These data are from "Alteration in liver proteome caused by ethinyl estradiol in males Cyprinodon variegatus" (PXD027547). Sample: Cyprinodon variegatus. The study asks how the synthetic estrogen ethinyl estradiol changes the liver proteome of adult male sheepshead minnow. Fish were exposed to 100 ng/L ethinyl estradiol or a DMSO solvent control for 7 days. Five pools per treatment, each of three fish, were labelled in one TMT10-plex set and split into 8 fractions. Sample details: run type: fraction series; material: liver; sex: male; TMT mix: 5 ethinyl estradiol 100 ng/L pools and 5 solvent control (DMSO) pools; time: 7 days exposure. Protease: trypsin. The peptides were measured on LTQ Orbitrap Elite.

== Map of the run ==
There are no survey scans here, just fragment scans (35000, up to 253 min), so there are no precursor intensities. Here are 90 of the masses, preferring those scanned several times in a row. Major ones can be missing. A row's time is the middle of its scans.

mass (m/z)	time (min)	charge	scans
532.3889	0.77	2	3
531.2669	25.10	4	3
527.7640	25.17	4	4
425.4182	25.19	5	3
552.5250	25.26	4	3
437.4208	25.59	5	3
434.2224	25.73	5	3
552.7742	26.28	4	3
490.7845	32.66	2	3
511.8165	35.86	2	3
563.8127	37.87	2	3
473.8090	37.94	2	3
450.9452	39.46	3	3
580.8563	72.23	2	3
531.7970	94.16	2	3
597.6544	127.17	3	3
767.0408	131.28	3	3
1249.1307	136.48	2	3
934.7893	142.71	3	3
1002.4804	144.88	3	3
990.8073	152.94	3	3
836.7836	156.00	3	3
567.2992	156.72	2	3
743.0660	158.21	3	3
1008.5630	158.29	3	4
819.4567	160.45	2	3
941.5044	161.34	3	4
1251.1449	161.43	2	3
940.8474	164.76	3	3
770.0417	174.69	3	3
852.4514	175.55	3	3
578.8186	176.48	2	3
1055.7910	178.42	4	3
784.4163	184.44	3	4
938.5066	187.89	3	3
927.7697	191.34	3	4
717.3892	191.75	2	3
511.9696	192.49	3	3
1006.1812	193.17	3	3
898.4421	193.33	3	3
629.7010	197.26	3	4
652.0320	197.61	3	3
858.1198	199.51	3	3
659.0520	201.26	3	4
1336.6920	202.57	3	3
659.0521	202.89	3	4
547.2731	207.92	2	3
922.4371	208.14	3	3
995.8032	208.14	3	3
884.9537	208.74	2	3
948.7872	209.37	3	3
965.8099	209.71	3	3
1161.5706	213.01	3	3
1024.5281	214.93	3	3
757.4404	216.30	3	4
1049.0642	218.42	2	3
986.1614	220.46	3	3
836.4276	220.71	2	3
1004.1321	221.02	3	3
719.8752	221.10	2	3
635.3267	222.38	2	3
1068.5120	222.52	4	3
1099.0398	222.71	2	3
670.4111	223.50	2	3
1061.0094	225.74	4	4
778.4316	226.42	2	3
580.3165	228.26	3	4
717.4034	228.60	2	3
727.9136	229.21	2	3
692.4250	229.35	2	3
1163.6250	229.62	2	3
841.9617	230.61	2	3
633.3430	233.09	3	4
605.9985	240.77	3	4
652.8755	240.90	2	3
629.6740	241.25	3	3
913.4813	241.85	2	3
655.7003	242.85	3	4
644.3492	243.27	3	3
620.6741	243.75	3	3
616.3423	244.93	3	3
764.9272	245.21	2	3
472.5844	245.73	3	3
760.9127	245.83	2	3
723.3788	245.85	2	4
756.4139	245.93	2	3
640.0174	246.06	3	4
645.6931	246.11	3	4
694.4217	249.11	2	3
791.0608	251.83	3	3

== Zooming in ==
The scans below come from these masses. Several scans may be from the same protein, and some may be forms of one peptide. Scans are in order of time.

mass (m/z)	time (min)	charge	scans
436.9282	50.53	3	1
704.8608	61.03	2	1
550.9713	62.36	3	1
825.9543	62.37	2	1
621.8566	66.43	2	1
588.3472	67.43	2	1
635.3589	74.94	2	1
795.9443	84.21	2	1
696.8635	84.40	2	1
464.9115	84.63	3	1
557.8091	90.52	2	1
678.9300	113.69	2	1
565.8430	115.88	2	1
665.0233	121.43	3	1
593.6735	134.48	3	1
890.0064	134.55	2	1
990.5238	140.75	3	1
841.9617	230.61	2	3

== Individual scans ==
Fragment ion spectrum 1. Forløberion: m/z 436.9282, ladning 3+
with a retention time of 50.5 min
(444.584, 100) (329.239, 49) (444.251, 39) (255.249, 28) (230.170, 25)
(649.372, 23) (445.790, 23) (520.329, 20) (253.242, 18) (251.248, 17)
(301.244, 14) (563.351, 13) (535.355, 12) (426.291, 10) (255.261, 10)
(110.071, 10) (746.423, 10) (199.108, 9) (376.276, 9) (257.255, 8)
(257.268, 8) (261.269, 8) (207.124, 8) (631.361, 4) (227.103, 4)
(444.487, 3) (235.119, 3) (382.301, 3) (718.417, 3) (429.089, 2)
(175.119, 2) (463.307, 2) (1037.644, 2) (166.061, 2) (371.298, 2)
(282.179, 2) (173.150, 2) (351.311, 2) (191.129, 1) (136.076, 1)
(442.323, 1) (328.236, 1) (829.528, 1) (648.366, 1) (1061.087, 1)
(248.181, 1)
Call: [TMT6plex]-VPHPEGSK[TMT6plex]
Match confidence: confident
Other candidates: none found
Marked peaks:
(444.584, 100)[unassigned] (329.239, 49)[b1] (444.251, 39)[unassigned] (255.249, 28)[unassigned] (230.170, 25)[intact tag]
(649.372, 23)[y4] (445.790, 23)[unassigned] (520.329, 20)[y3] (253.242, 18)[unassigned] (251.248, 17)[unassigned]
(301.244, 14)[a1] (563.351, 13)[b3] (535.355, 12)[a3] (426.291, 10)[b2] (255.261, 10)[unassigned]
(110.071, 10)[immonium H] (746.423, 10)[y5] (199.108, 9)[unassigned] (376.276, 9)[y1] (257.255, 8)[unassigned]
(257.268, 8)[unassigned] (261.269, 8)[unassigned] (207.124, 8)[unassigned] (631.361, 4)[y4-H2O] (227.103, 4)[unassigned]
(444.487, 3)[unassigned] (235.119, 3)[unassigned] (382.301, 3)[unassigned] (718.417, 3)[unassigned] (429.089, 2)[unassigned]
(175.119, 2)[unassigned] (463.307, 2)[y2] (1037.644, 2)[unassigned] (166.061, 2)[unassigned] (371.298, 2)[unassigned]
(282.179, 2)[b3(2+)] (173.150, 2)[unassigned] (351.311, 2)[unassigned] (191.129, 1)[unassigned] (136.076, 1)[unassigned]
(442.323, 1)[unassigned] (328.236, 1)[unassigned] (829.528, 1)[unassigned] (648.366, 1)[unassigned] (1061.087, 1)[unassigned]
(248.181, 1)[unassigned]

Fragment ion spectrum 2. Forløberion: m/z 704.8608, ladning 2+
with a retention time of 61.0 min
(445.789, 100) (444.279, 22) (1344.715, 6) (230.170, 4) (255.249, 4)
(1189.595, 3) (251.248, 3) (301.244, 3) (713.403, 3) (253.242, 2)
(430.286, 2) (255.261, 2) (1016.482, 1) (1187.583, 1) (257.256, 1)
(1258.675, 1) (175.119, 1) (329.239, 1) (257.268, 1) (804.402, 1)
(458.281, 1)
Call: [TMT6plex]-VEM[Oxidation]TAPVTC[Carbamidomethyl]R
Match confidence: probable
Other candidates: none found
Marked peaks:
(445.789, 100)[unassigned] (444.279, 22)[unassigned] (1344.715, 6)[unassigned] (230.170, 4)[intact tag] (255.249, 4)[unassigned]
(1189.595, 3)[unassigned] (251.248, 3)[unassigned] (301.244, 3)[a1] (713.403, 3)[b5-CH4SO] (253.242, 2)[unassigned]
(430.286, 2)[a2] (255.261, 2)[unassigned] (1016.482, 1)[y9-CH4SO] (1187.583, 1)[unassigned] (257.256, 1)[unassigned]
(1258.675, 1)[unassigned] (175.119, 1)[y1] (329.239, 1)[b1] (257.268, 1)[unassigned] (804.402, 1)[y7]
(458.281, 1)[b2]

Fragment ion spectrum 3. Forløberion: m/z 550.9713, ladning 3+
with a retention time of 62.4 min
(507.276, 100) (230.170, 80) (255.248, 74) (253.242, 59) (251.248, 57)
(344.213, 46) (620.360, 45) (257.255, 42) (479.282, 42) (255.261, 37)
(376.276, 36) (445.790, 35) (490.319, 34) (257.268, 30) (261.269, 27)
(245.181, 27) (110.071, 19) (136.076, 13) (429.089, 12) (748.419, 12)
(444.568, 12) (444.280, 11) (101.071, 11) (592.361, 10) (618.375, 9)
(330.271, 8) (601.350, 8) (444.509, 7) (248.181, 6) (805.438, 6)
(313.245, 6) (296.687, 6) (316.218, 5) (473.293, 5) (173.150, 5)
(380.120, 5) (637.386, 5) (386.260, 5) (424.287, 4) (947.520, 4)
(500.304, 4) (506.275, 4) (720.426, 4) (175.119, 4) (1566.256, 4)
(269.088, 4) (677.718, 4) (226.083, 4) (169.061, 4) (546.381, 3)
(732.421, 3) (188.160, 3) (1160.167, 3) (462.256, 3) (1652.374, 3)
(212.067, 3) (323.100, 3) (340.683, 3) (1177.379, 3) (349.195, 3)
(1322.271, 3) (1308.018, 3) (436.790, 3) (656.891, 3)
Call: [TMT6plex]-NYIQGNNQNK[TMT6plex]
Match confidence: confident
Other candidates: none found
Marked peaks:
(507.276, 100)[b2] (230.170, 80)[intact tag] (255.248, 74)[unassigned] (253.242, 59)[unassigned] (251.248, 57)[unassigned]
(344.213, 46)[b1] (620.360, 45)[b3] (257.255, 42)[unassigned] (479.282, 42)[a2] (255.261, 37)[unassigned]
(376.276, 36)[y1] (445.790, 35)[unassigned] (490.319, 34)[y2] (257.268, 30)[unassigned] (261.269, 27)[unassigned]
(245.181, 27)[unassigned] (110.071, 19)[unassigned] (136.076, 13)[immonium Y] (429.089, 12)[unassigned] (748.419, 12)[b4]
(444.568, 12)[unassigned] (444.280, 11)[unassigned] (101.071, 11)[immonium Q] (592.361, 10)[a3] (618.375, 9)[y3]
(330.271, 8)[unassigned] (601.350, 8)[y3-NH3] (444.509, 7)[unassigned] (248.181, 6)[unassigned] (805.438, 6)[b5]
(313.245, 6)[unassigned] (296.687, 6)[unassigned] (316.218, 5)[a1] (473.293, 5)[y2-NH3] (173.150, 5)[unassigned]
(380.120, 5)[unassigned] (637.386, 5)[unassigned] (386.260, 5)[unassigned] (424.287, 4)[unassigned] (947.520, 4)[unassigned]
(500.304, 4)[unassigned] (506.275, 4)[unassigned] (720.426, 4)[a4] (175.119, 4)[unassigned] (1566.256, 4)[unassigned]
(269.088, 4)[unassigned] (677.718, 4)[unassigned] (226.083, 4)[unassigned] (169.061, 4)[unassigned] (546.381, 3)[unassigned]
(732.421, 3)[y4] (188.160, 3)[unassigned] (1160.167, 3)[unassigned] (462.256, 3)[unassigned] (1652.374, 3)[unassigned]
(212.067, 3)[unassigned] (323.100, 3)[unassigned] (340.683, 3)[unassigned] (1177.379, 3)[unassigned] (349.195, 3)[unassigned]
(1322.271, 3)[unassigned] (1308.018, 3)[unassigned] (436.790, 3)[unassigned] (656.891, 3)[unassigned]

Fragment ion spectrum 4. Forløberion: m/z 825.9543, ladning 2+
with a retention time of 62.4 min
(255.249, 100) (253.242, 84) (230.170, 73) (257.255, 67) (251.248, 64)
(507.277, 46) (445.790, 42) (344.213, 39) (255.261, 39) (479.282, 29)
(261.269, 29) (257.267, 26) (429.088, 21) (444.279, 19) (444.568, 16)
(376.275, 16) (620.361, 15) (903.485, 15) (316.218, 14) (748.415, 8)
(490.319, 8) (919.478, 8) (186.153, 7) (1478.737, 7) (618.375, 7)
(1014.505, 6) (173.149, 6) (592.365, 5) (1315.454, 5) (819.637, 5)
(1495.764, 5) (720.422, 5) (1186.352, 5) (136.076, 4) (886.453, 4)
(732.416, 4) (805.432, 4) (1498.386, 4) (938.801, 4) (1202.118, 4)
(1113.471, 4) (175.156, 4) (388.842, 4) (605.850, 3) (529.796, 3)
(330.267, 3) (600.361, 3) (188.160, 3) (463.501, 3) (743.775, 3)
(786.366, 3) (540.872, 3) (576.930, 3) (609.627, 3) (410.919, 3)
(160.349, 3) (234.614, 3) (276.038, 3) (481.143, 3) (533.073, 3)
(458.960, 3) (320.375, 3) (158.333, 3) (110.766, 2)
Same neutral mass as scan 3, in a different charge state and at about the same time. The peaks in common include that scan's b2, b3, b4, b5, y1, y2, y3 and y4.
Call: [TMT6plex]-NYIQGNNQNK[TMT6plex]
Match confidence: confident
Other candidates: none found
Marked peaks:
(255.249, 100)[unassigned] (253.242, 84)[unassigned] (230.170, 73)[intact tag] (257.255, 67)[unassigned] (251.248, 64)[unassigned]
(507.277, 46)[b2] (445.790, 42)[unassigned] (344.213, 39)[b1] (255.261, 39)[unassigned] (479.282, 29)[a2]
(261.269, 29)[unassigned] (257.267, 26)[unassigned] (429.088, 21)[unassigned] (444.279, 19)[unassigned] (444.568, 16)[unassigned]
(376.275, 16)[y1] (620.361, 15)[b3] (903.485, 15)[y6] (316.218, 14)[a1] (748.415, 8)[b4]
(490.319, 8)[y2] (919.478, 8)[b6] (186.153, 7)[unassigned] (1478.737, 7)[unassigned] (618.375, 7)[y3]
(1014.505, 6)[y7-NH3] (173.149, 6)[unassigned] (592.365, 5)[a3] (1315.454, 5)[unassigned] (819.637, 5)[unassigned]
(1495.764, 5)[unassigned] (720.422, 5)[a4] (1186.352, 5)[unassigned] (136.076, 4)[immonium Y] (886.453, 4)[y6-NH3]
(732.416, 4)[y4] (805.432, 4)[b5] (1498.386, 4)[unassigned] (938.801, 4)[unassigned] (1202.118, 4)[unassigned]
(1113.471, 4)[unassigned] (175.156, 4)[unassigned] (388.842, 4)[unassigned] (605.850, 3)[unassigned] (529.796, 3)[unassigned]
(330.267, 3)[unassigned] (600.361, 3)[unassigned] (188.160, 3)[unassigned] (463.501, 3)[unassigned] (743.775, 3)[unassigned]
(786.366, 3)[unassigned] (540.872, 3)[unassigned] (576.930, 3)[unassigned] (609.627, 3)[unassigned] (410.919, 3)[unassigned]
(160.349, 3)[unassigned] (234.614, 3)[unassigned] (276.038, 3)[unassigned] (481.143, 3)[unassigned] (533.073, 3)[unassigned]
(458.960, 3)[unassigned] (320.375, 3)[unassigned] (158.333, 3)[unassigned] (110.766, 2)[unassigned]

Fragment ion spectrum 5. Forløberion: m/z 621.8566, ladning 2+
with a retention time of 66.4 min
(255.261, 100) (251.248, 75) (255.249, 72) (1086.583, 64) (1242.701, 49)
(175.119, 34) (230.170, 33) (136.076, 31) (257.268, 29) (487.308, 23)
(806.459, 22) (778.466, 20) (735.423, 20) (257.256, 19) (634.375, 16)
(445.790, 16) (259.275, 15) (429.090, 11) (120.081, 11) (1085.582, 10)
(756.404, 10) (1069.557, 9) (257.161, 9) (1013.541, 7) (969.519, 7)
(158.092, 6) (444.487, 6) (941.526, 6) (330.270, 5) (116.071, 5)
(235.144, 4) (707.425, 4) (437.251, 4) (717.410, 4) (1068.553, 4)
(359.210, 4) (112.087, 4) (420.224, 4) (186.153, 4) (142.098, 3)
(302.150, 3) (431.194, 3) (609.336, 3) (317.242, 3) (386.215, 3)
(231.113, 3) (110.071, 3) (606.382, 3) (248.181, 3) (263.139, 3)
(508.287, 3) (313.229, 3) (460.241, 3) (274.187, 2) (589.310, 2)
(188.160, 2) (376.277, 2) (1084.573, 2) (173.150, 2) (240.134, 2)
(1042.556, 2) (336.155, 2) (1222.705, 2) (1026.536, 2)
Call: K[TMT6plex]EFTAYVR
Match confidence: probable
Other candidates: [TMT6plex]-KEFTAYVR (unlikely)
Marked peaks for the first candidate:
(255.261, 100)[unassigned] (251.248, 75)[unassigned] (255.249, 72)[unassigned] (1086.583, 64)[unassigned] (1242.701, 49)[prec]
(175.119, 34)[y1] (230.170, 33)[intact tag] (136.076, 31)[immonium Y] (257.268, 29)[unassigned] (487.308, 23)[b2]
(806.459, 22)[b5] (778.466, 20)[a5] (735.423, 20)[b4] (257.256, 19)[unassigned] (634.375, 16)[b3]
(445.790, 16)[unassigned] (259.275, 15)[unassigned] (429.090, 11)[unassigned] (120.081, 11)[immonium F] (1085.582, 10)[unassigned]
(756.404, 10)[y6] (1069.557, 9)[unassigned] (257.161, 9)[y2-NH3] (1013.541, 7)[unassigned] (969.519, 7)[b6]
(158.092, 6)[y1-NH3] (444.487, 6)[unassigned] (941.526, 6)[a6] (330.270, 5)[a1] (116.071, 5)[unassigned]
(235.144, 4)[unassigned] (707.425, 4)[a4] (437.251, 4)[y3] (717.410, 4)[b4-H2O] (1068.553, 4)[unassigned]
(359.210, 4)[b4-H2O(2+)] (112.087, 4)[immonium R-NH3] (420.224, 4)[y3-NH3] (186.153, 4)[unassigned] (142.098, 3)[unassigned]
(302.150, 3)[unassigned] (431.194, 3)[unassigned] (609.336, 3)[y5] (317.242, 3)[unassigned] (386.215, 3)[unassigned]
(231.113, 3)[unassigned] (110.071, 3)[unassigned] (606.382, 3)[a3] (248.181, 3)[unassigned] (263.139, 3)[unassigned]
(508.287, 3)[y4] (313.229, 3)[unassigned] (460.241, 3)[unassigned] (274.187, 2)[y2] (589.310, 2)[unassigned]
(188.160, 2)[unassigned] (376.277, 2)[unassigned] (1084.573, 2)[unassigned] (173.150, 2)[unassigned] (240.134, 2)[unassigned]
(1042.556, 2)[unassigned] (336.155, 2)[TAY internal] (1222.705, 2)[unassigned] (1026.536, 2)[unassigned]

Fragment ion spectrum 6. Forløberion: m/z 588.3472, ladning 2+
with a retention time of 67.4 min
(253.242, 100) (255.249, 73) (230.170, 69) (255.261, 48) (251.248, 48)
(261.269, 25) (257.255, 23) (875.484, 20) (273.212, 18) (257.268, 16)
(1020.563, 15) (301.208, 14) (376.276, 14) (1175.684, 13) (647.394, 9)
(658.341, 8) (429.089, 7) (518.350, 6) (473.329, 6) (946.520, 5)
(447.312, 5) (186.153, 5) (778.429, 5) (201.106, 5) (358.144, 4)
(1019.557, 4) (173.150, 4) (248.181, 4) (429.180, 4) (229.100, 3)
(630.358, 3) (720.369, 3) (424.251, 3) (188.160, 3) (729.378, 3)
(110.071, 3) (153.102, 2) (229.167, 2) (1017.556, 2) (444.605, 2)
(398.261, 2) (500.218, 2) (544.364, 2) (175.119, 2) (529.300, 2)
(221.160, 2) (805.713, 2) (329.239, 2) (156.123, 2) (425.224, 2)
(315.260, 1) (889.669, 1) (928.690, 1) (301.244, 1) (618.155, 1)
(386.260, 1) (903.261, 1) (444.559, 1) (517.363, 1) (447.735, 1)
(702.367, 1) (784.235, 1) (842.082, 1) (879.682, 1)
Call: [TMT6plex]-APMEAAK[TMT6plex]
Match confidence: confident
Other candidates: none found
Marked peaks:
(253.242, 100)[unassigned] (255.249, 73)[unassigned] (230.170, 69)[intact tag] (255.261, 48)[unassigned] (251.248, 48)[unassigned]
(261.269, 25)[unassigned] (257.255, 23)[unassigned] (875.484, 20)[y6] (273.212, 18)[a1] (257.268, 16)[unassigned]
(1020.563, 15)[unassigned] (301.208, 14)[b1] (376.276, 14)[y1] (1175.684, 13)[prec] (647.394, 9)[y4]
(658.341, 8)[b4] (429.089, 7)[unassigned] (518.350, 6)[y3] (473.329, 6)[unassigned] (946.520, 5)[unassigned]
(447.312, 5)[y2] (186.153, 5)[unassigned] (778.429, 5)[y5] (201.106, 5)[unassigned] (358.144, 4)[unassigned]
(1019.557, 4)[unassigned] (173.150, 4)[unassigned] (248.181, 4)[unassigned] (429.180, 4)[unassigned] (229.100, 3)[unassigned]
(630.358, 3)[unassigned] (720.369, 3)[unassigned] (424.251, 3)[unassigned] (188.160, 3)[unassigned] (729.378, 3)[b5]
(110.071, 3)[unassigned] (153.102, 2)[unassigned] (229.167, 2)[unassigned] (1017.556, 2)[unassigned] (444.605, 2)[unassigned]
(398.261, 2)[b2] (500.218, 2)[unassigned] (544.364, 2)[unassigned] (175.119, 2)[unassigned] (529.300, 2)[b3]
(221.160, 2)[unassigned] (805.713, 2)[unassigned] (329.239, 2)[unassigned] (156.123, 2)[unassigned] (425.224, 2)[unassigned]
(315.260, 1)[unassigned] (889.669, 1)[unassigned] (928.690, 1)[unassigned] (301.244, 1)[unassigned] (618.155, 1)[unassigned]
(386.260, 1)[unassigned] (903.261, 1)[unassigned] (444.559, 1)[unassigned] (517.363, 1)[unassigned] (447.735, 1)[unassigned]
(702.367, 1)[unassigned] (784.235, 1)[unassigned] (842.082, 1)[unassigned] (879.682, 1)[unassigned]

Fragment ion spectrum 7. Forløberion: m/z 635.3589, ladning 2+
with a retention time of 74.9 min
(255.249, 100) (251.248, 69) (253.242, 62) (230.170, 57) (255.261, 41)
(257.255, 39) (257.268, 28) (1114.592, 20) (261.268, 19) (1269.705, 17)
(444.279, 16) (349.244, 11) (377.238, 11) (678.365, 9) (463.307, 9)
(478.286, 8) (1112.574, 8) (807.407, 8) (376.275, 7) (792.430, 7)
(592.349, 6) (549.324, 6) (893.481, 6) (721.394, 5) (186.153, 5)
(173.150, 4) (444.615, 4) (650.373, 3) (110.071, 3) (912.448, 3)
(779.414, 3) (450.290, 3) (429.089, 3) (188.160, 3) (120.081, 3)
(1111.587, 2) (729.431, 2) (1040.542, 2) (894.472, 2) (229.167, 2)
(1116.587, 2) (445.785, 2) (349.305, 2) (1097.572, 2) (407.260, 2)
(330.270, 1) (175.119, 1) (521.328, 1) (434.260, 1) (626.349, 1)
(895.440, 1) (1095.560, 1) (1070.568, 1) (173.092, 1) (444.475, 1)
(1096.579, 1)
Call: [TMT6plex]-FTAEESK[TMT6plex]
Match confidence: confident
Other candidates: none found
Marked peaks:
(255.249, 100)[unassigned] (251.248, 69)[unassigned] (253.242, 62)[unassigned] (230.170, 57)[intact tag] (255.261, 41)[unassigned]
(257.255, 39)[unassigned] (257.268, 28)[unassigned] (1114.592, 20)[unassigned] (261.268, 19)[unassigned] (1269.705, 17)[prec]
(444.279, 16)[unassigned] (349.244, 11)[a1] (377.238, 11)[b1] (678.365, 9)[b4] (463.307, 9)[y2]
(478.286, 8)[b2] (1112.574, 8)[unassigned] (807.407, 8)[b5] (376.275, 7)[y1] (792.430, 7)[y5]
(592.349, 6)[y3] (549.324, 6)[b3] (893.481, 6)[y6] (721.394, 5)[y4] (186.153, 5)[unassigned]
(173.150, 4)[unassigned] (444.615, 4)[unassigned] (650.373, 3)[a4] (110.071, 3)[unassigned] (912.448, 3)[unassigned]
(779.414, 3)[a5] (450.290, 3)[a2] (429.089, 3)[unassigned] (188.160, 3)[unassigned] (120.081, 3)[immonium F]
(1111.587, 2)[unassigned] (729.431, 2)[unassigned] (1040.542, 2)[unassigned] (894.472, 2)[unassigned] (229.167, 2)[unassigned]
(1116.587, 2)[unassigned] (445.785, 2)[unassigned] (349.305, 2)[unassigned] (1097.572, 2)[unassigned] (407.260, 2)[unassigned]
(330.270, 1)[unassigned] (175.119, 1)[unassigned] (521.328, 1)[a3] (434.260, 1)[unassigned] (626.349, 1)[prec-H2O(2+)]
(895.440, 1)[unassigned] (1095.560, 1)[unassigned] (1070.568, 1)[unassigned] (173.092, 1)[unassigned] (444.475, 1)[unassigned]
(1096.579, 1)[unassigned]

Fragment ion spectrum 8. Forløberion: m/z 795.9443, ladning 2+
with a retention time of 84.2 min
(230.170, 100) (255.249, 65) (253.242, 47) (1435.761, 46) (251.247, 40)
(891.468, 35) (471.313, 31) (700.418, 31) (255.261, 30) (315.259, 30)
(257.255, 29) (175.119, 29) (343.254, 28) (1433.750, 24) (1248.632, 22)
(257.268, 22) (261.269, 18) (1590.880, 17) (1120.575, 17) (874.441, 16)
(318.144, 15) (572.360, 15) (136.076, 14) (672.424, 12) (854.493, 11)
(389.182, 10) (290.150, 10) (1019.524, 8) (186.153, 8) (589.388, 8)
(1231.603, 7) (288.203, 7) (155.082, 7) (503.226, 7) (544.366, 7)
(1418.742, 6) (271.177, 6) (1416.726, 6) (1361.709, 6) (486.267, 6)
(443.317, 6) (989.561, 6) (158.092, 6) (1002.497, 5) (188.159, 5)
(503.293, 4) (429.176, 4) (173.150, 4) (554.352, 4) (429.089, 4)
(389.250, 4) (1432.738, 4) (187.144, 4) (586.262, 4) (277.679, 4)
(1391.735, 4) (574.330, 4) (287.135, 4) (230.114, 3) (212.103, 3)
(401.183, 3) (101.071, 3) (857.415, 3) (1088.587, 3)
Call: [TMT6plex]-IQTQPGYANTLR
Match confidence: confident
Other candidates: none found
Marked peaks:
(230.170, 100)[intact tag] (255.249, 65)[unassigned] (253.242, 47)[unassigned] (1435.761, 46)[unassigned] (251.247, 40)[unassigned]
(891.468, 35)[y8] (471.313, 31)[b2] (700.418, 31)[b4] (255.261, 30)[unassigned] (315.259, 30)[a1]
(257.255, 29)[unassigned] (175.119, 29)[y1] (343.254, 28)[b1] (1433.750, 24)[unassigned] (1248.632, 22)[y11]
(257.268, 22)[unassigned] (261.269, 18)[unassigned] (1590.880, 17)[prec] (1120.575, 17)[y10] (874.441, 16)[y8-NH3]
(318.144, 15)[PGY internal] (572.360, 15)[b3] (136.076, 14)[immonium Y] (672.424, 12)[a4] (854.493, 11)[b6]
(389.182, 10)[PGYA internal] (290.150, 10)[unassigned] (1019.524, 8)[y9] (186.153, 8)[unassigned] (589.388, 8)[unassigned]
(1231.603, 7)[y11-NH3] (288.203, 7)[y2] (155.082, 7)[unassigned] (503.226, 7)[PGYAN internal] (544.366, 7)[a3]
(1418.742, 6)[unassigned] (271.177, 6)[y2-NH3] (1416.726, 6)[unassigned] (1361.709, 6)[unassigned] (486.267, 6)[y4-NH3]
(443.317, 6)[a2] (989.561, 6)[unassigned] (158.092, 6)[y1-NH3] (1002.497, 5)[y9-NH3] (188.159, 5)[unassigned]
(503.293, 4)[y4] (429.176, 4)[unassigned] (173.150, 4)[unassigned] (554.352, 4)[b3-H2O] (429.089, 4)[unassigned]
(389.250, 4)[y3] (1432.738, 4)[unassigned] (187.144, 4)[unassigned] (586.262, 4)[unassigned] (277.679, 4)[unassigned]
(1391.735, 4)[unassigned] (574.330, 4)[y5] (287.135, 4)[ANT internal] (230.114, 3)[unassigned] (212.103, 3)[unassigned]
(401.183, 3)[unassigned] (101.071, 3)[immonium Q] (857.415, 3)[unassigned] (1088.587, 3)[b8]

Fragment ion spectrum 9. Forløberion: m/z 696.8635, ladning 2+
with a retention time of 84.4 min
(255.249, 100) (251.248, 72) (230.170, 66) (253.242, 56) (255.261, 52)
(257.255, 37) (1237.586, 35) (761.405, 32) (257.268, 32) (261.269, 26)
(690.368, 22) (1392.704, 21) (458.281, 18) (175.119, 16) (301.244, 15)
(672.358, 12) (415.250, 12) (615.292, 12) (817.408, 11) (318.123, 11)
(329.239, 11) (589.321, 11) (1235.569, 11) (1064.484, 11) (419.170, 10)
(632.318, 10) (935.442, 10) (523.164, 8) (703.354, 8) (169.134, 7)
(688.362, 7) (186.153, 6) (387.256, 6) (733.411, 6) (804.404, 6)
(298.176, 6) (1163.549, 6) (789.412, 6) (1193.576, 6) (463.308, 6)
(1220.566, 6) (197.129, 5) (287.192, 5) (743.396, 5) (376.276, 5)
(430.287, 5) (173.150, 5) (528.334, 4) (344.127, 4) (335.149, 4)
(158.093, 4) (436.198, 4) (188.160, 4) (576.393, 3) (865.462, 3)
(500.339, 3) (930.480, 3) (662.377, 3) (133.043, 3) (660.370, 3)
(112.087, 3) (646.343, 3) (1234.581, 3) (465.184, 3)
Relative to scan 2, this peptide measures about 15.99 Da lighter. Shared peaks include that scan's b1, b2, y1 and y7.
Call: [TMT6plex]-VEMTAPVTC[Carbamidomethyl]R
Match confidence: confident
Other candidates: none found
Marked peaks:
(255.249, 100)[unassigned] (251.248, 72)[unassigned] (230.170, 66)[intact tag] (253.242, 56)[unassigned] (255.261, 52)[unassigned]
(257.255, 37)[unassigned] (1237.586, 35)[unassigned] (761.405, 32)[b5] (257.268, 32)[unassigned] (261.269, 26)[unassigned]
(690.368, 22)[b4] (1392.704, 21)[unassigned] (458.281, 18)[b2] (175.119, 16)[y1] (301.244, 15)[a1]
(672.358, 12)[b4-H2O] (415.250, 12)[unassigned] (615.292, 12)[y5-NH3] (817.408, 11)[unassigned] (318.123, 11)[y2-NH3]
(329.239, 11)[b1] (589.321, 11)[b3] (1235.569, 11)[unassigned] (1064.484, 11)[y9] (419.170, 10)[y3-NH3]
(632.318, 10)[y5] (935.442, 10)[y8] (523.164, 8)[unassigned] (703.354, 8)[y6] (169.134, 7)[unassigned]
(688.362, 7)[unassigned] (186.153, 6)[unassigned] (387.256, 6)[unassigned] (733.411, 6)[a5] (804.404, 6)[y7]
(298.176, 6)[PVT internal] (1163.549, 6)[unassigned] (789.412, 6)[unassigned] (1193.576, 6)[unassigned] (463.308, 6)[unassigned]
(1220.566, 6)[unassigned] (197.129, 5)[unassigned] (287.192, 5)[unassigned] (743.396, 5)[b5-H2O] (376.276, 5)[unassigned]
(430.287, 5)[a2] (173.150, 5)[unassigned] (528.334, 4)[unassigned] (344.127, 4)[unassigned] (335.149, 4)[y2]
(158.093, 4)[y1-NH3] (436.198, 4)[y3] (188.160, 4)[unassigned] (576.393, 3)[unassigned] (865.462, 3)[unassigned]
(500.339, 3)[unassigned] (930.480, 3)[unassigned] (662.377, 3)[a4] (133.043, 3)[immonium C(cam)] (660.370, 3)[unassigned]
(112.087, 3)[immonium R-NH3] (646.343, 3)[unassigned] (1234.581, 3)[unassigned] (465.184, 3)[unassigned]

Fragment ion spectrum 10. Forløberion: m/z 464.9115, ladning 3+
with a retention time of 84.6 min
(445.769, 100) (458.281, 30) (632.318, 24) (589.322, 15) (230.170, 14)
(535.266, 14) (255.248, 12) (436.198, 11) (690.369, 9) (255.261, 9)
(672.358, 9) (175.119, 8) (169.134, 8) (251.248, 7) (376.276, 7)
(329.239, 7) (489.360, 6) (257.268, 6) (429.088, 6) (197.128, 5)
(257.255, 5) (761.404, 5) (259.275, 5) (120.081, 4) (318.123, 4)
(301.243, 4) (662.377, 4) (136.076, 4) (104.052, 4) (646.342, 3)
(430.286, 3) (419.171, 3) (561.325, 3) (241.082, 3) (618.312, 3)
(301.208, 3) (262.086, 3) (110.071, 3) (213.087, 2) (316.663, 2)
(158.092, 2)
Same neutral mass as scan 9, at another charge and at about the same time. Shared peaks include scan 9's b1, b2, b3, b4, b5, y1, y3 and y5.
Call: [TMT6plex]-VEMTAPVTC[Carbamidomethyl]R
Match confidence: confident
Other candidates: none found
Marked peaks:
(445.769, 100)[unassigned] (458.281, 30)[b2] (632.318, 24)[y5] (589.322, 15)[b3] (230.170, 14)[intact tag]
(535.266, 14)[y4] (255.248, 12)[unassigned] (436.198, 11)[y3] (690.369, 9)[b4] (255.261, 9)[unassigned]
(672.358, 9)[b4-H2O] (175.119, 8)[y1] (169.134, 8)[PV-CO internal] (251.248, 7)[unassigned] (376.276, 7)[unassigned]
(329.239, 7)[b1] (489.360, 6)[unassigned] (257.268, 6)[unassigned] (429.088, 6)[unassigned] (197.128, 5)[PV internal]
(257.255, 5)[unassigned] (761.404, 5)[b5] (259.275, 5)[unassigned] (120.081, 4)[unassigned] (318.123, 4)[y2-NH3]
(301.243, 4)[a1] (662.377, 4)[a4] (136.076, 4)[unassigned] (104.052, 4)[immonium M] (646.342, 3)[unassigned]
(430.286, 3)[a2] (419.171, 3)[y3-NH3] (561.325, 3)[a3] (241.082, 3)[unassigned] (618.312, 3)[unassigned]
(301.208, 3)[unassigned] (262.086, 3)[TC[Carbamidomethyl] internal] (110.071, 3)[unassigned] (213.087, 2)[unassigned] (316.663, 2)[y5(2+)]
(158.092, 2)[y1-NH3]

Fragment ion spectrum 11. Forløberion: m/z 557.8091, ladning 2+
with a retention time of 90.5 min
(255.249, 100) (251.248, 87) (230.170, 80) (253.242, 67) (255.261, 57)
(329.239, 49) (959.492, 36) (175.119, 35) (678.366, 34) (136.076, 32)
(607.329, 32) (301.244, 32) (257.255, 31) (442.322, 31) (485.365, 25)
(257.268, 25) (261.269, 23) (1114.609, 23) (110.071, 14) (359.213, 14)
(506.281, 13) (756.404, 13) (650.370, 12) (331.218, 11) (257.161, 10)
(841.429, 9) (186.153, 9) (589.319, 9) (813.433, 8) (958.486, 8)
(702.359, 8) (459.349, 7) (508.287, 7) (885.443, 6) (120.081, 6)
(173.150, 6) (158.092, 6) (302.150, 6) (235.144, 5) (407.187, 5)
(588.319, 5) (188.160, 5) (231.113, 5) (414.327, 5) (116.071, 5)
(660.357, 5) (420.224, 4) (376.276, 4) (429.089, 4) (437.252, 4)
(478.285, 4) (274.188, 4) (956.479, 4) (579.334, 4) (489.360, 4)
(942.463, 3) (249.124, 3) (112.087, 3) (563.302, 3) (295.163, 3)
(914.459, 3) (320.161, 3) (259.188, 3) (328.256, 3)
Relative to scan 5, the neutral mass is about 128.10 Da lighter. The peaks in common include scan 5's y1, y2, y3, y4 and y6. Moved by the same mass: scan 5's b2 to 359.21 (b1 here), b3 to 506.28 (b2 here), b4 to 607.33 (b3 here), b5 to 678.37 (b4 here), b6 to 841.43 (b5 here).
Call: [TMT6plex]-EFTAYVR
Match confidence: confident
Other candidates: none found
Marked peaks:
(255.249, 100)[unassigned] (251.248, 87)[unassigned] (230.170, 80)[intact tag] (253.242, 67)[unassigned] (255.261, 57)[unassigned]
(329.239, 49)[unassigned] (959.492, 36)[unassigned] (175.119, 35)[y1] (678.366, 34)[b4] (136.076, 32)[immonium Y]
(607.329, 32)[b3] (301.244, 32)[unassigned] (257.255, 31)[unassigned] (442.322, 31)[unassigned] (485.365, 25)[unassigned]
(257.268, 25)[unassigned] (261.269, 23)[unassigned] (1114.609, 23)[prec] (110.071, 14)[unassigned] (359.213, 14)[b1]
(506.281, 13)[b2] (756.404, 13)[y6] (650.370, 12)[a4] (331.218, 11)[a1] (257.161, 10)[y2-NH3]
(841.429, 9)[b5] (186.153, 9)[unassigned] (589.319, 9)[b3-H2O] (813.433, 8)[a5] (958.486, 8)[unassigned]
(702.359, 8)[unassigned] (459.349, 7)[unassigned] (508.287, 7)[y4] (885.443, 6)[unassigned] (120.081, 6)[immonium F]
(173.150, 6)[unassigned] (158.092, 6)[y1-NH3] (302.150, 6)[FTA-H2O internal] (235.144, 5)[unassigned] (407.187, 5)[unassigned]
(588.319, 5)[unassigned] (188.160, 5)[unassigned] (231.113, 5)[unassigned] (414.327, 5)[unassigned] (116.071, 5)[unassigned]
(660.357, 5)[b4-H2O] (420.224, 4)[y3-NH3] (376.276, 4)[unassigned] (429.089, 4)[unassigned] (437.252, 4)[y3]
(478.285, 4)[a2] (274.188, 4)[y2] (956.479, 4)[unassigned] (579.334, 4)[a3] (489.360, 4)[unassigned]
(942.463, 3)[unassigned] (249.124, 3)[unassigned] (112.087, 3)[immonium R-NH3] (563.302, 3)[unassigned] (295.163, 3)[unassigned]
(914.459, 3)[unassigned] (320.161, 3)[FTA internal] (259.188, 3)[unassigned] (328.256, 3)[unassigned]

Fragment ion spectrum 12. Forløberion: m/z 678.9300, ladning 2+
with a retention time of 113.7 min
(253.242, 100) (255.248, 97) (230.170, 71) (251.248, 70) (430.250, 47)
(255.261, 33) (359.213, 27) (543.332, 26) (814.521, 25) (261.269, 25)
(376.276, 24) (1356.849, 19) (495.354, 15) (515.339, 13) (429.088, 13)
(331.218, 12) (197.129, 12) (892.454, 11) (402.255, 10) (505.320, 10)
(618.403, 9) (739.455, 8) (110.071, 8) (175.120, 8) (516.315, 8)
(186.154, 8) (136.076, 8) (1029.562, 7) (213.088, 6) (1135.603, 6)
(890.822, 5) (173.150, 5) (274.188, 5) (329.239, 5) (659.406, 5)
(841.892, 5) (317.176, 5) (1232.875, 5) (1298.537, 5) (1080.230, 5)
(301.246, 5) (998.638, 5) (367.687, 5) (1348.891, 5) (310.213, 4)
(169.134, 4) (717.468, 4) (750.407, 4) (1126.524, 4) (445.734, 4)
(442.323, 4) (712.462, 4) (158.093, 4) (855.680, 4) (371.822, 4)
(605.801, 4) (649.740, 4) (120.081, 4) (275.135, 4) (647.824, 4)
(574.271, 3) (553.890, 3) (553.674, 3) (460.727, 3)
Call: [TMT6plex]-EALPVLEK[TMT6plex]
Match confidence: probable
Other candidates: none found
Marked peaks:
(253.242, 100)[unassigned] (255.248, 97)[unassigned] (230.170, 71)[intact tag] (251.248, 70)[unassigned] (430.250, 47)[b2]
(255.261, 33)[unassigned] (359.213, 27)[b1] (543.332, 26)[b3] (814.521, 25)[y5] (261.269, 25)[unassigned]
(376.276, 24)[y1] (1356.849, 19)[prec] (495.354, 15)[unassigned] (515.339, 13)[a3] (429.088, 13)[unassigned]
(331.218, 12)[a1] (197.129, 12)[unassigned] (892.454, 11)[unassigned] (402.255, 10)[a2] (505.320, 10)[y2]
(618.403, 9)[y3] (739.455, 8)[b5] (110.071, 8)[unassigned] (175.120, 8)[unassigned] (516.315, 8)[unassigned]
(186.154, 8)[unassigned] (136.076, 8)[unassigned] (1029.562, 7)[unassigned] (213.088, 6)[unassigned] (1135.603, 6)[unassigned]
(890.822, 5)[unassigned] (173.150, 5)[unassigned] (274.188, 5)[unassigned] (329.239, 5)[unassigned] (659.406, 5)[unassigned]
(841.892, 5)[unassigned] (317.176, 5)[unassigned] (1232.875, 5)[unassigned] (1298.537, 5)[unassigned] (1080.230, 5)[unassigned]
(301.246, 5)[unassigned] (998.638, 5)[y7] (367.687, 5)[unassigned] (1348.891, 5)[unassigned] (310.213, 4)[LPV internal]
(169.134, 4)[unassigned] (717.468, 4)[y4] (750.407, 4)[unassigned] (1126.524, 4)[unassigned] (445.734, 4)[unassigned]
(442.323, 4)[unassigned] (712.462, 4)[unassigned] (158.093, 4)[unassigned] (855.680, 4)[unassigned] (371.822, 4)[unassigned]
(605.801, 4)[unassigned] (649.740, 4)[unassigned] (120.081, 4)[unassigned] (275.135, 4)[unassigned] (647.824, 4)[unassigned]
(574.271, 3)[unassigned] (553.890, 3)[unassigned] (553.674, 3)[unassigned] (460.727, 3)[unassigned]

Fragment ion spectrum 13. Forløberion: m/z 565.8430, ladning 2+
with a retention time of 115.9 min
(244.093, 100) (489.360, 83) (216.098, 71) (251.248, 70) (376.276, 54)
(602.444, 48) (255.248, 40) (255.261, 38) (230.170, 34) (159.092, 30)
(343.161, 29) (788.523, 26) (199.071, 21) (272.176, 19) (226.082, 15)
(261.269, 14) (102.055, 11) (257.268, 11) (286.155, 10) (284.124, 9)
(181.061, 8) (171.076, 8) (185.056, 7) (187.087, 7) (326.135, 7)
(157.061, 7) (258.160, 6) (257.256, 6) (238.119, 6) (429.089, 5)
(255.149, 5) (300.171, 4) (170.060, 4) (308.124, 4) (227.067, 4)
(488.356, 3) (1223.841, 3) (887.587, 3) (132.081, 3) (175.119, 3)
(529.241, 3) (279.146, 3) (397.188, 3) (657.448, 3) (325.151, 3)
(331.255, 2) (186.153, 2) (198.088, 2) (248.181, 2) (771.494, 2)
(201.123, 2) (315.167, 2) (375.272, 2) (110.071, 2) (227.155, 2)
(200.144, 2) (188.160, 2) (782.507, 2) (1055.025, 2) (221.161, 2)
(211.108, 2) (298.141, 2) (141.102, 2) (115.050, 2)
Call: NEVWILK[TMT6plex]
Match confidence: confident
Other candidates: none found
Marked peaks:
(244.093, 100)[b2] (489.360, 83)[y2] (216.098, 71)[a2] (251.248, 70)[unassigned] (376.276, 54)[y1]
(602.444, 48)[y3] (255.248, 40)[unassigned] (255.261, 38)[unassigned] (230.170, 34)[intact tag] (159.092, 30)[immonium W]
(343.161, 29)[b3] (788.523, 26)[y4] (199.071, 21)[unassigned] (272.176, 19)[WI-CO internal] (226.082, 15)[b2-H2O]
(261.269, 14)[unassigned] (102.055, 11)[immonium E] (257.268, 11)[unassigned] (286.155, 10)[VW internal] (284.124, 9)[unassigned]
(181.061, 8)[unassigned] (171.076, 8)[unassigned] (185.056, 7)[unassigned] (187.087, 7)[unassigned] (326.135, 7)[b3-NH3]
(157.061, 7)[unassigned] (258.160, 6)[VW-CO internal] (257.256, 6)[unassigned] (238.119, 6)[unassigned] (429.089, 5)[unassigned]
(255.149, 5)[unassigned] (300.171, 4)[WI internal] (170.060, 4)[unassigned] (308.124, 4)[unassigned] (227.067, 4)[b2-NH3]
(488.356, 3)[unassigned] (1223.841, 3)[unassigned] (887.587, 3)[y5] (132.081, 3)[unassigned] (175.119, 3)[unassigned]
(529.241, 3)[b4] (279.146, 3)[unassigned] (397.188, 3)[unassigned] (657.448, 3)[unassigned] (325.151, 3)[b3-H2O]
(331.255, 2)[unassigned] (186.153, 2)[unassigned] (198.088, 2)[unassigned] (248.181, 2)[unassigned] (771.494, 2)[y4-NH3]
(201.123, 2)[unassigned] (315.167, 2)[a3] (375.272, 2)[unassigned] (110.071, 2)[unassigned] (227.155, 2)[unassigned]
(200.144, 2)[unassigned] (188.160, 2)[unassigned] (782.507, 2)[unassigned] (1055.025, 2)[unassigned] (221.161, 2)[unassigned]
(211.108, 2)[unassigned] (298.141, 2)[unassigned] (141.102, 2)[unassigned] (115.050, 2)[unassigned]

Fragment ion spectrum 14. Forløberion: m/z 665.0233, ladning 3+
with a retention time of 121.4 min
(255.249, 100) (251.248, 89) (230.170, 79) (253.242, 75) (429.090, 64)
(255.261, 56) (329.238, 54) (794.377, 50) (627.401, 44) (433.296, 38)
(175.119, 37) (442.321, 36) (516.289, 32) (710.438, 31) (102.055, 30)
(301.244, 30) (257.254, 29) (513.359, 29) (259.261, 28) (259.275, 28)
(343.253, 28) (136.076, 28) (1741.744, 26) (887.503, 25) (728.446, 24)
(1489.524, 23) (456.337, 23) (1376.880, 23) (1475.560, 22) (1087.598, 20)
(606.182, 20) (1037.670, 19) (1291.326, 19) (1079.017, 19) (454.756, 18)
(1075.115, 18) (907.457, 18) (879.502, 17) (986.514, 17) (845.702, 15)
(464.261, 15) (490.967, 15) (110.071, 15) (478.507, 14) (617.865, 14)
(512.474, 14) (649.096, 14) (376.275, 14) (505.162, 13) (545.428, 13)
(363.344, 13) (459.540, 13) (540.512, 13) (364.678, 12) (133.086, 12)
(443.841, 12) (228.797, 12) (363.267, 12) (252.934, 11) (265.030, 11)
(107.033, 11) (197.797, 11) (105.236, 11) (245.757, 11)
Call: [TMT6plex]-LLGNTESAALYDQAAAR
Match confidence: confident
Other candidates: none found
Marked peaks:
(255.249, 100)[unassigned] (251.248, 89)[unassigned] (230.170, 79)[intact tag] (253.242, 75)[unassigned] (429.090, 64)[unassigned]
(255.261, 56)[unassigned] (329.238, 54)[unassigned] (794.377, 50)[y7] (627.401, 44)[b4] (433.296, 38)[unassigned]
(175.119, 37)[y1] (442.321, 36)[unassigned] (516.289, 32)[y5] (710.438, 31)[b5-H2O] (102.055, 30)[immonium E]
(301.244, 30)[unassigned] (257.254, 29)[unassigned] (513.359, 29)[b3] (259.261, 28)[unassigned] (259.275, 28)[unassigned]
(343.253, 28)[b1] (136.076, 28)[immonium Y] (1741.744, 26)[unassigned] (887.503, 25)[unassigned] (728.446, 24)[b5]
(1489.524, 23)[unassigned] (456.337, 23)[b2] (1376.880, 23)[unassigned] (1475.560, 22)[unassigned] (1087.598, 20)[unassigned]
(606.182, 20)[unassigned] (1037.670, 19)[unassigned] (1291.326, 19)[unassigned] (1079.017, 19)[unassigned] (454.756, 18)[unassigned]
(1075.115, 18)[unassigned] (907.457, 18)[y8] (879.502, 17)[unassigned] (986.514, 17)[unassigned] (845.702, 15)[unassigned]
(464.261, 15)[unassigned] (490.967, 15)[unassigned] (110.071, 15)[unassigned] (478.507, 14)[unassigned] (617.865, 14)[unassigned]
(512.474, 14)[unassigned] (649.096, 14)[unassigned] (376.275, 14)[unassigned] (505.162, 13)[unassigned] (545.428, 13)[unassigned]
(363.344, 13)[unassigned] (459.540, 13)[unassigned] (540.512, 13)[unassigned] (364.678, 12)[unassigned] (133.086, 12)[unassigned]
(443.841, 12)[unassigned] (228.797, 12)[unassigned] (363.267, 12)[unassigned] (252.934, 11)[unassigned] (265.030, 11)[unassigned]
(107.033, 11)[unassigned] (197.797, 11)[unassigned] (105.236, 11)[unassigned] (245.757, 11)[unassigned]

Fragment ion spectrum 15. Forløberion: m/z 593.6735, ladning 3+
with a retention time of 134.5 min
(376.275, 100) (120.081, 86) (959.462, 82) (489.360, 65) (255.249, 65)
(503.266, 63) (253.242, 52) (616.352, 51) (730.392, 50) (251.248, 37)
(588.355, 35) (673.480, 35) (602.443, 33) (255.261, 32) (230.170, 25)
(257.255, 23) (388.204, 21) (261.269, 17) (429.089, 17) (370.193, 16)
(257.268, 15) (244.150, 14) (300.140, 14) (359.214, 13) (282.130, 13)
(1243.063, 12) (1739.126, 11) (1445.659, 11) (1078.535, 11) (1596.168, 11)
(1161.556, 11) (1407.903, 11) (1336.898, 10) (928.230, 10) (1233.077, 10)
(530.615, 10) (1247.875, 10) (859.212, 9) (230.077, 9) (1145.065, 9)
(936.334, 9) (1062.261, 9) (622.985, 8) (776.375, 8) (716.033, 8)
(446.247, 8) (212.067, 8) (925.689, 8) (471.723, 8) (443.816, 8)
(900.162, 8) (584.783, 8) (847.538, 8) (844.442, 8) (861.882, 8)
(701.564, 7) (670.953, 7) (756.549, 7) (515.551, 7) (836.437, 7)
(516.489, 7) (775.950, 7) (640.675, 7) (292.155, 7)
Call: [TMT6plex]-ESGLNNDFALLK[TMT6plex]
Match confidence: confident
Other candidates: none found
Marked peaks:
(376.275, 100)[y1] (120.081, 86)[immonium F] (959.462, 82)[b7] (489.360, 65)[y2] (255.249, 65)[unassigned]
(503.266, 63)[b3] (253.242, 52)[unassigned] (616.352, 51)[b4] (730.392, 50)[b5] (251.248, 37)[unassigned]
(588.355, 35)[a4] (673.480, 35)[y4] (602.443, 33)[y3] (255.261, 32)[unassigned] (230.170, 25)[intact tag]
(257.255, 23)[unassigned] (388.204, 21)[unassigned] (261.269, 17)[unassigned] (429.089, 17)[unassigned] (370.193, 16)[unassigned]
(257.268, 15)[unassigned] (244.150, 14)[unassigned] (300.140, 14)[unassigned] (359.214, 13)[b1] (282.130, 13)[unassigned]
(1243.063, 12)[unassigned] (1739.126, 11)[unassigned] (1445.659, 11)[unassigned] (1078.535, 11)[unassigned] (1596.168, 11)[unassigned]
(1161.556, 11)[unassigned] (1407.903, 11)[unassigned] (1336.898, 10)[unassigned] (928.230, 10)[unassigned] (1233.077, 10)[unassigned]
(530.615, 10)[unassigned] (1247.875, 10)[unassigned] (859.212, 9)[unassigned] (230.077, 9)[ND internal] (1145.065, 9)[unassigned]
(936.334, 9)[unassigned] (1062.261, 9)[unassigned] (622.985, 8)[unassigned] (776.375, 8)[unassigned] (716.033, 8)[unassigned]
(446.247, 8)[b2] (212.067, 8)[unassigned] (925.689, 8)[unassigned] (471.723, 8)[unassigned] (443.816, 8)[unassigned]
(900.162, 8)[unassigned] (584.783, 8)[unassigned] (847.538, 8)[unassigned] (844.442, 8)[b6] (861.882, 8)[unassigned]
(701.564, 7)[unassigned] (670.953, 7)[unassigned] (756.549, 7)[unassigned] (515.551, 7)[unassigned] (836.437, 7)[unassigned]
(516.489, 7)[unassigned] (775.950, 7)[unassigned] (640.675, 7)[unassigned] (292.155, 7)[unassigned]

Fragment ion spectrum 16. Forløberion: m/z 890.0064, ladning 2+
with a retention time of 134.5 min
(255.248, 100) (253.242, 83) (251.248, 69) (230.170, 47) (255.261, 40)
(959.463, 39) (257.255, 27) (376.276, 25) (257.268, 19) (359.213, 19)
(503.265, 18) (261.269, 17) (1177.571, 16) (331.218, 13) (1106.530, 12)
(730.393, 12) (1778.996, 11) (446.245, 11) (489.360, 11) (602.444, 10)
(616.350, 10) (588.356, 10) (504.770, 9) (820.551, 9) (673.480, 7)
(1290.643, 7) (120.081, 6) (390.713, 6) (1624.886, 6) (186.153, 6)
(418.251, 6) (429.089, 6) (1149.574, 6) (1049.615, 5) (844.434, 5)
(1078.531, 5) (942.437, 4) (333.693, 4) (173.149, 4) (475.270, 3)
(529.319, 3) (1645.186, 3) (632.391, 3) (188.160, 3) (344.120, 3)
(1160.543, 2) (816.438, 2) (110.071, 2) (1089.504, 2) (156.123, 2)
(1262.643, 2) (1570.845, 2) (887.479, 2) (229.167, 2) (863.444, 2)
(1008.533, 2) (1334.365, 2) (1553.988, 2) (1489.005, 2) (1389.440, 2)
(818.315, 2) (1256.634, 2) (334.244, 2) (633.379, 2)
The same neutral mass as scan 15, at another charge and at about the same time. Shared peaks include scan 15's b4, b5, b6, b7, y1, y2, y3 and y4.
Call: [TMT6plex]-ESGLNNDFALLK[TMT6plex]
Match confidence: confident
Other candidates: none found
Marked peaks:
(255.248, 100)[unassigned] (253.242, 83)[unassigned] (251.248, 69)[unassigned] (230.170, 47)[intact tag] (255.261, 40)[unassigned]
(959.463, 39)[b7] (257.255, 27)[unassigned] (376.276, 25)[y1] (257.268, 19)[unassigned] (359.213, 19)[b1]
(503.265, 18)[b3] (261.269, 17)[unassigned] (1177.571, 16)[b9] (331.218, 13)[a1] (1106.530, 12)[b8]
(730.393, 12)[b5] (1778.996, 11)[prec] (446.245, 11)[b2] (489.360, 11)[y2] (602.444, 10)[y3]
(616.350, 10)[b4] (588.356, 10)[a4] (504.770, 9)[unassigned] (820.551, 9)[y5] (673.480, 7)[y4]
(1290.643, 7)[b10] (120.081, 6)[immonium F] (390.713, 6)[unassigned] (1624.886, 6)[unassigned] (186.153, 6)[unassigned]
(418.251, 6)[a2] (429.089, 6)[unassigned] (1149.574, 6)[a9] (1049.615, 5)[y7] (844.434, 5)[b6]
(1078.531, 5)[a8] (942.437, 4)[b7-NH3] (333.693, 4)[unassigned] (173.149, 4)[unassigned] (475.270, 3)[a3]
(529.319, 3)[unassigned] (1645.186, 3)[unassigned] (632.391, 3)[unassigned] (188.160, 3)[unassigned] (344.120, 3)[NND internal]
(1160.543, 2)[b9-NH3] (816.438, 2)[a6] (110.071, 2)[unassigned] (1089.504, 2)[b8-NH3] (156.123, 2)[unassigned]
(1262.643, 2)[unassigned] (1570.845, 2)[unassigned] (887.479, 2)[unassigned] (229.167, 2)[unassigned] (863.444, 2)[unassigned]
(1008.533, 2)[unassigned] (1334.365, 2)[unassigned] (1553.988, 2)[unassigned] (1489.005, 2)[unassigned] (1389.440, 2)[unassigned]
(818.315, 2)[unassigned] (1256.634, 2)[unassigned] (334.244, 2)[unassigned] (633.379, 2)[unassigned]

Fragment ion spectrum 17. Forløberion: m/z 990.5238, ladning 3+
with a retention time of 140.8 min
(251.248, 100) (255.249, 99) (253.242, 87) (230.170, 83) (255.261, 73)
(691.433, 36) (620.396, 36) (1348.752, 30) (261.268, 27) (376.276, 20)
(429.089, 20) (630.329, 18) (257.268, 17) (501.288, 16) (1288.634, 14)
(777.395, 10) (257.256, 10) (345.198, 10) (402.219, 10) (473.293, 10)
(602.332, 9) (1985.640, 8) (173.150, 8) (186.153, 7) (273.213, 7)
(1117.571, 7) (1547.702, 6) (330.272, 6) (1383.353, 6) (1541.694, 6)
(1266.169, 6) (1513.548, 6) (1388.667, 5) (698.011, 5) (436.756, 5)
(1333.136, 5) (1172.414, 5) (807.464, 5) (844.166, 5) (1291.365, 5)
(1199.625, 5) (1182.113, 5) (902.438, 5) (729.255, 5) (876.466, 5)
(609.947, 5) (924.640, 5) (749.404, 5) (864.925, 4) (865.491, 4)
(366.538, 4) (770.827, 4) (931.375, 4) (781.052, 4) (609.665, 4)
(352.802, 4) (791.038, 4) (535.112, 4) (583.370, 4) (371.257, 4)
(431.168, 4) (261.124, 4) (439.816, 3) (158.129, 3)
Call: [TMT6plex]-DGVEFVDK[TMT6plex]PYYTAGYDAPFK[TMT6plex]
Match confidence: confident
Other candidates: none found
Marked peaks:
(251.248, 100)[unassigned] (255.249, 99)[unassigned] (253.242, 87)[unassigned] (230.170, 83)[intact tag] (255.261, 73)[unassigned]
(691.433, 36)[y4] (620.396, 36)[y3] (1348.752, 30)[b8] (261.268, 27)[unassigned] (376.276, 20)[y1]
(429.089, 20)[unassigned] (630.329, 18)[b4] (257.268, 17)[unassigned] (501.288, 16)[b3] (1288.634, 14)[b19-H2O(2+)]
(777.395, 10)[b5] (257.256, 10)[unassigned] (345.198, 10)[b1] (402.219, 10)[b2] (473.293, 10)[a3]
(602.332, 9)[a4] (1985.640, 8)[unassigned] (173.150, 8)[unassigned] (186.153, 7)[unassigned] (273.213, 7)[unassigned]
(1117.571, 7)[unassigned] (1547.702, 6)[unassigned] (330.272, 6)[unassigned] (1383.353, 6)[unassigned] (1541.694, 6)[unassigned]
(1266.169, 6)[unassigned] (1513.548, 6)[unassigned] (1388.667, 5)[unassigned] (698.011, 5)[unassigned] (436.756, 5)[unassigned]
(1333.136, 5)[unassigned] (1172.414, 5)[unassigned] (807.464, 5)[unassigned] (844.166, 5)[unassigned] (1291.365, 5)[unassigned]
(1199.625, 5)[unassigned] (1182.113, 5)[unassigned] (902.438, 5)[unassigned] (729.255, 5)[unassigned] (876.466, 5)[b6]
(609.947, 5)[unassigned] (924.640, 5)[unassigned] (749.404, 5)[a5] (864.925, 4)[unassigned] (865.491, 4)[unassigned]
(366.538, 4)[unassigned] (770.827, 4)[unassigned] (931.375, 4)[unassigned] (781.052, 4)[unassigned] (609.665, 4)[unassigned]
(352.802, 4)[unassigned] (791.038, 4)[unassigned] (535.112, 4)[unassigned] (583.370, 4)[unassigned] (371.257, 4)[unassigned]
(431.168, 4)[unassigned] (261.124, 4)[unassigned] (439.816, 3)[unassigned] (158.129, 3)[unassigned]

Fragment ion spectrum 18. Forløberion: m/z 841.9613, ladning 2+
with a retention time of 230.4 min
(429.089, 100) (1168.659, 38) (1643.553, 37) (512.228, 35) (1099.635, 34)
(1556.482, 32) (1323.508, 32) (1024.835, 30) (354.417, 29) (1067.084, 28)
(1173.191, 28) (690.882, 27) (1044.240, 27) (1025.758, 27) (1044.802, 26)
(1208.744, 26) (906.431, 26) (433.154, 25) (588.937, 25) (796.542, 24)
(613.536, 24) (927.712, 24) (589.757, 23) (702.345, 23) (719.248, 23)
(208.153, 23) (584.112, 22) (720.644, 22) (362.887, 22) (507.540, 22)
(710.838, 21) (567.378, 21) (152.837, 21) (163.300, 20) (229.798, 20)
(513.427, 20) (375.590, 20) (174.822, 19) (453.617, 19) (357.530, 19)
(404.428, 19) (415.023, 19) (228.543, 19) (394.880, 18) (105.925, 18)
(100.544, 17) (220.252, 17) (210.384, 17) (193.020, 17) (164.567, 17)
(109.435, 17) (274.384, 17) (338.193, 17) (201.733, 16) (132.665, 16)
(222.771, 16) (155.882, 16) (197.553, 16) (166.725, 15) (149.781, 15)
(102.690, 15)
Call: not identified

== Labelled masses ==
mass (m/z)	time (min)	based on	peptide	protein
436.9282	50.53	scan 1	[TMT6plex]-VPHPEGSK[TMT6plex]	Fetuin B (A0A3Q2EC03)
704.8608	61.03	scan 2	[TMT6plex]-VEM[Oxidation]TAPVTC[Carbamidomethyl]R	Heme binding protein 2 (A0A3Q2G4X8)
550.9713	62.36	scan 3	[TMT6plex]-NYIQGNNQNK[TMT6plex]	Heme binding protein 2 (A0A3Q2G4X8)
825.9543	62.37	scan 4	[TMT6plex]-NYIQGNNQNK[TMT6plex]	Heme binding protein 2 (A0A3Q2G4X8)
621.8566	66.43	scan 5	K[TMT6plex]EFTAYVR (site uncertain)	Heme binding protein 2 (A0A3Q2G4X8)
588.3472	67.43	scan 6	[TMT6plex]-APMEAAK[TMT6plex]	Solute carrier family 25 member 3 (A0A3Q2DGA7)
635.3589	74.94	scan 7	[TMT6plex]-FTAEESK[TMT6plex]	Heme binding protein 2 (A0A3Q2G4X8)
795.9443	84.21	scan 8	[TMT6plex]-IQTQPGYANTLR	Solute carrier family 25 member 3 (A0A3Q2DGA7)
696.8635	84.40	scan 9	[TMT6plex]-VEMTAPVTC[Carbamidomethyl]R	Heme binding protein 2 (A0A3Q2G4X8)
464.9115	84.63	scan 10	[TMT6plex]-VEMTAPVTC[Carbamidomethyl]R	Heme binding protein 2 (A0A3Q2G4X8)
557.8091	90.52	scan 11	[TMT6plex]-EFTAYVR	Heme binding protein 2 (A0A3Q2G4X8)
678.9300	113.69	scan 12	[TMT6plex]-EALPVLEK[TMT6plex]	Trehalase (A0A3Q2DND3)
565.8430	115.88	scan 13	NEVWILK[TMT6plex]	Heme binding protein 2 (A0A3Q2G4X8)
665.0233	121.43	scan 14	[TMT6plex]-LLGNTESAALYDQAAAR	Trehalase (A0A3Q2DND3)
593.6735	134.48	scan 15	[TMT6plex]-ESGLNNDFALLK[TMT6plex]	Fetuin B (A0A3Q2EC03)
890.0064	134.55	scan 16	[TMT6plex]-ESGLNNDFALLK[TMT6plex]	Fetuin B (A0A3Q2EC03)
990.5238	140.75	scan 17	[TMT6plex]-DGVEFVDK[TMT6plex]PYYTAGYDAPFK[TMT6plex]	Heme binding protein 2 (A0A3Q2G4X8)
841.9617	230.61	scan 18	unknown	-

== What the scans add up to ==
- Scans 1, 15 and 16: 2 peptides of Fetuin B (A0A3Q2EC03). These scans cover residues 173-184 and 312-319 of its 504 residues.
- Scans 2, 3, 4, 5, 7, 9, 10, 11, 13 and 17: 7 peptides of Heme binding protein 2 (A0A3Q2G4X8). These scans cover residues 19-25, 62-71, 74-83, 124-131, 156-175 and 181-187 of its 191 residues.
- Scans 6 and 8: 2 peptides of Solute carrier family 25 member 3 (A0A3Q2DGA7). These scans cover residues 172-178 and 181-192 of its 302 residues.
- Scans 12 and 14: 2 peptides of Trehalase (A0A3Q2DND3). These scans cover residues 243-250 and 350-366 of its 555 residues.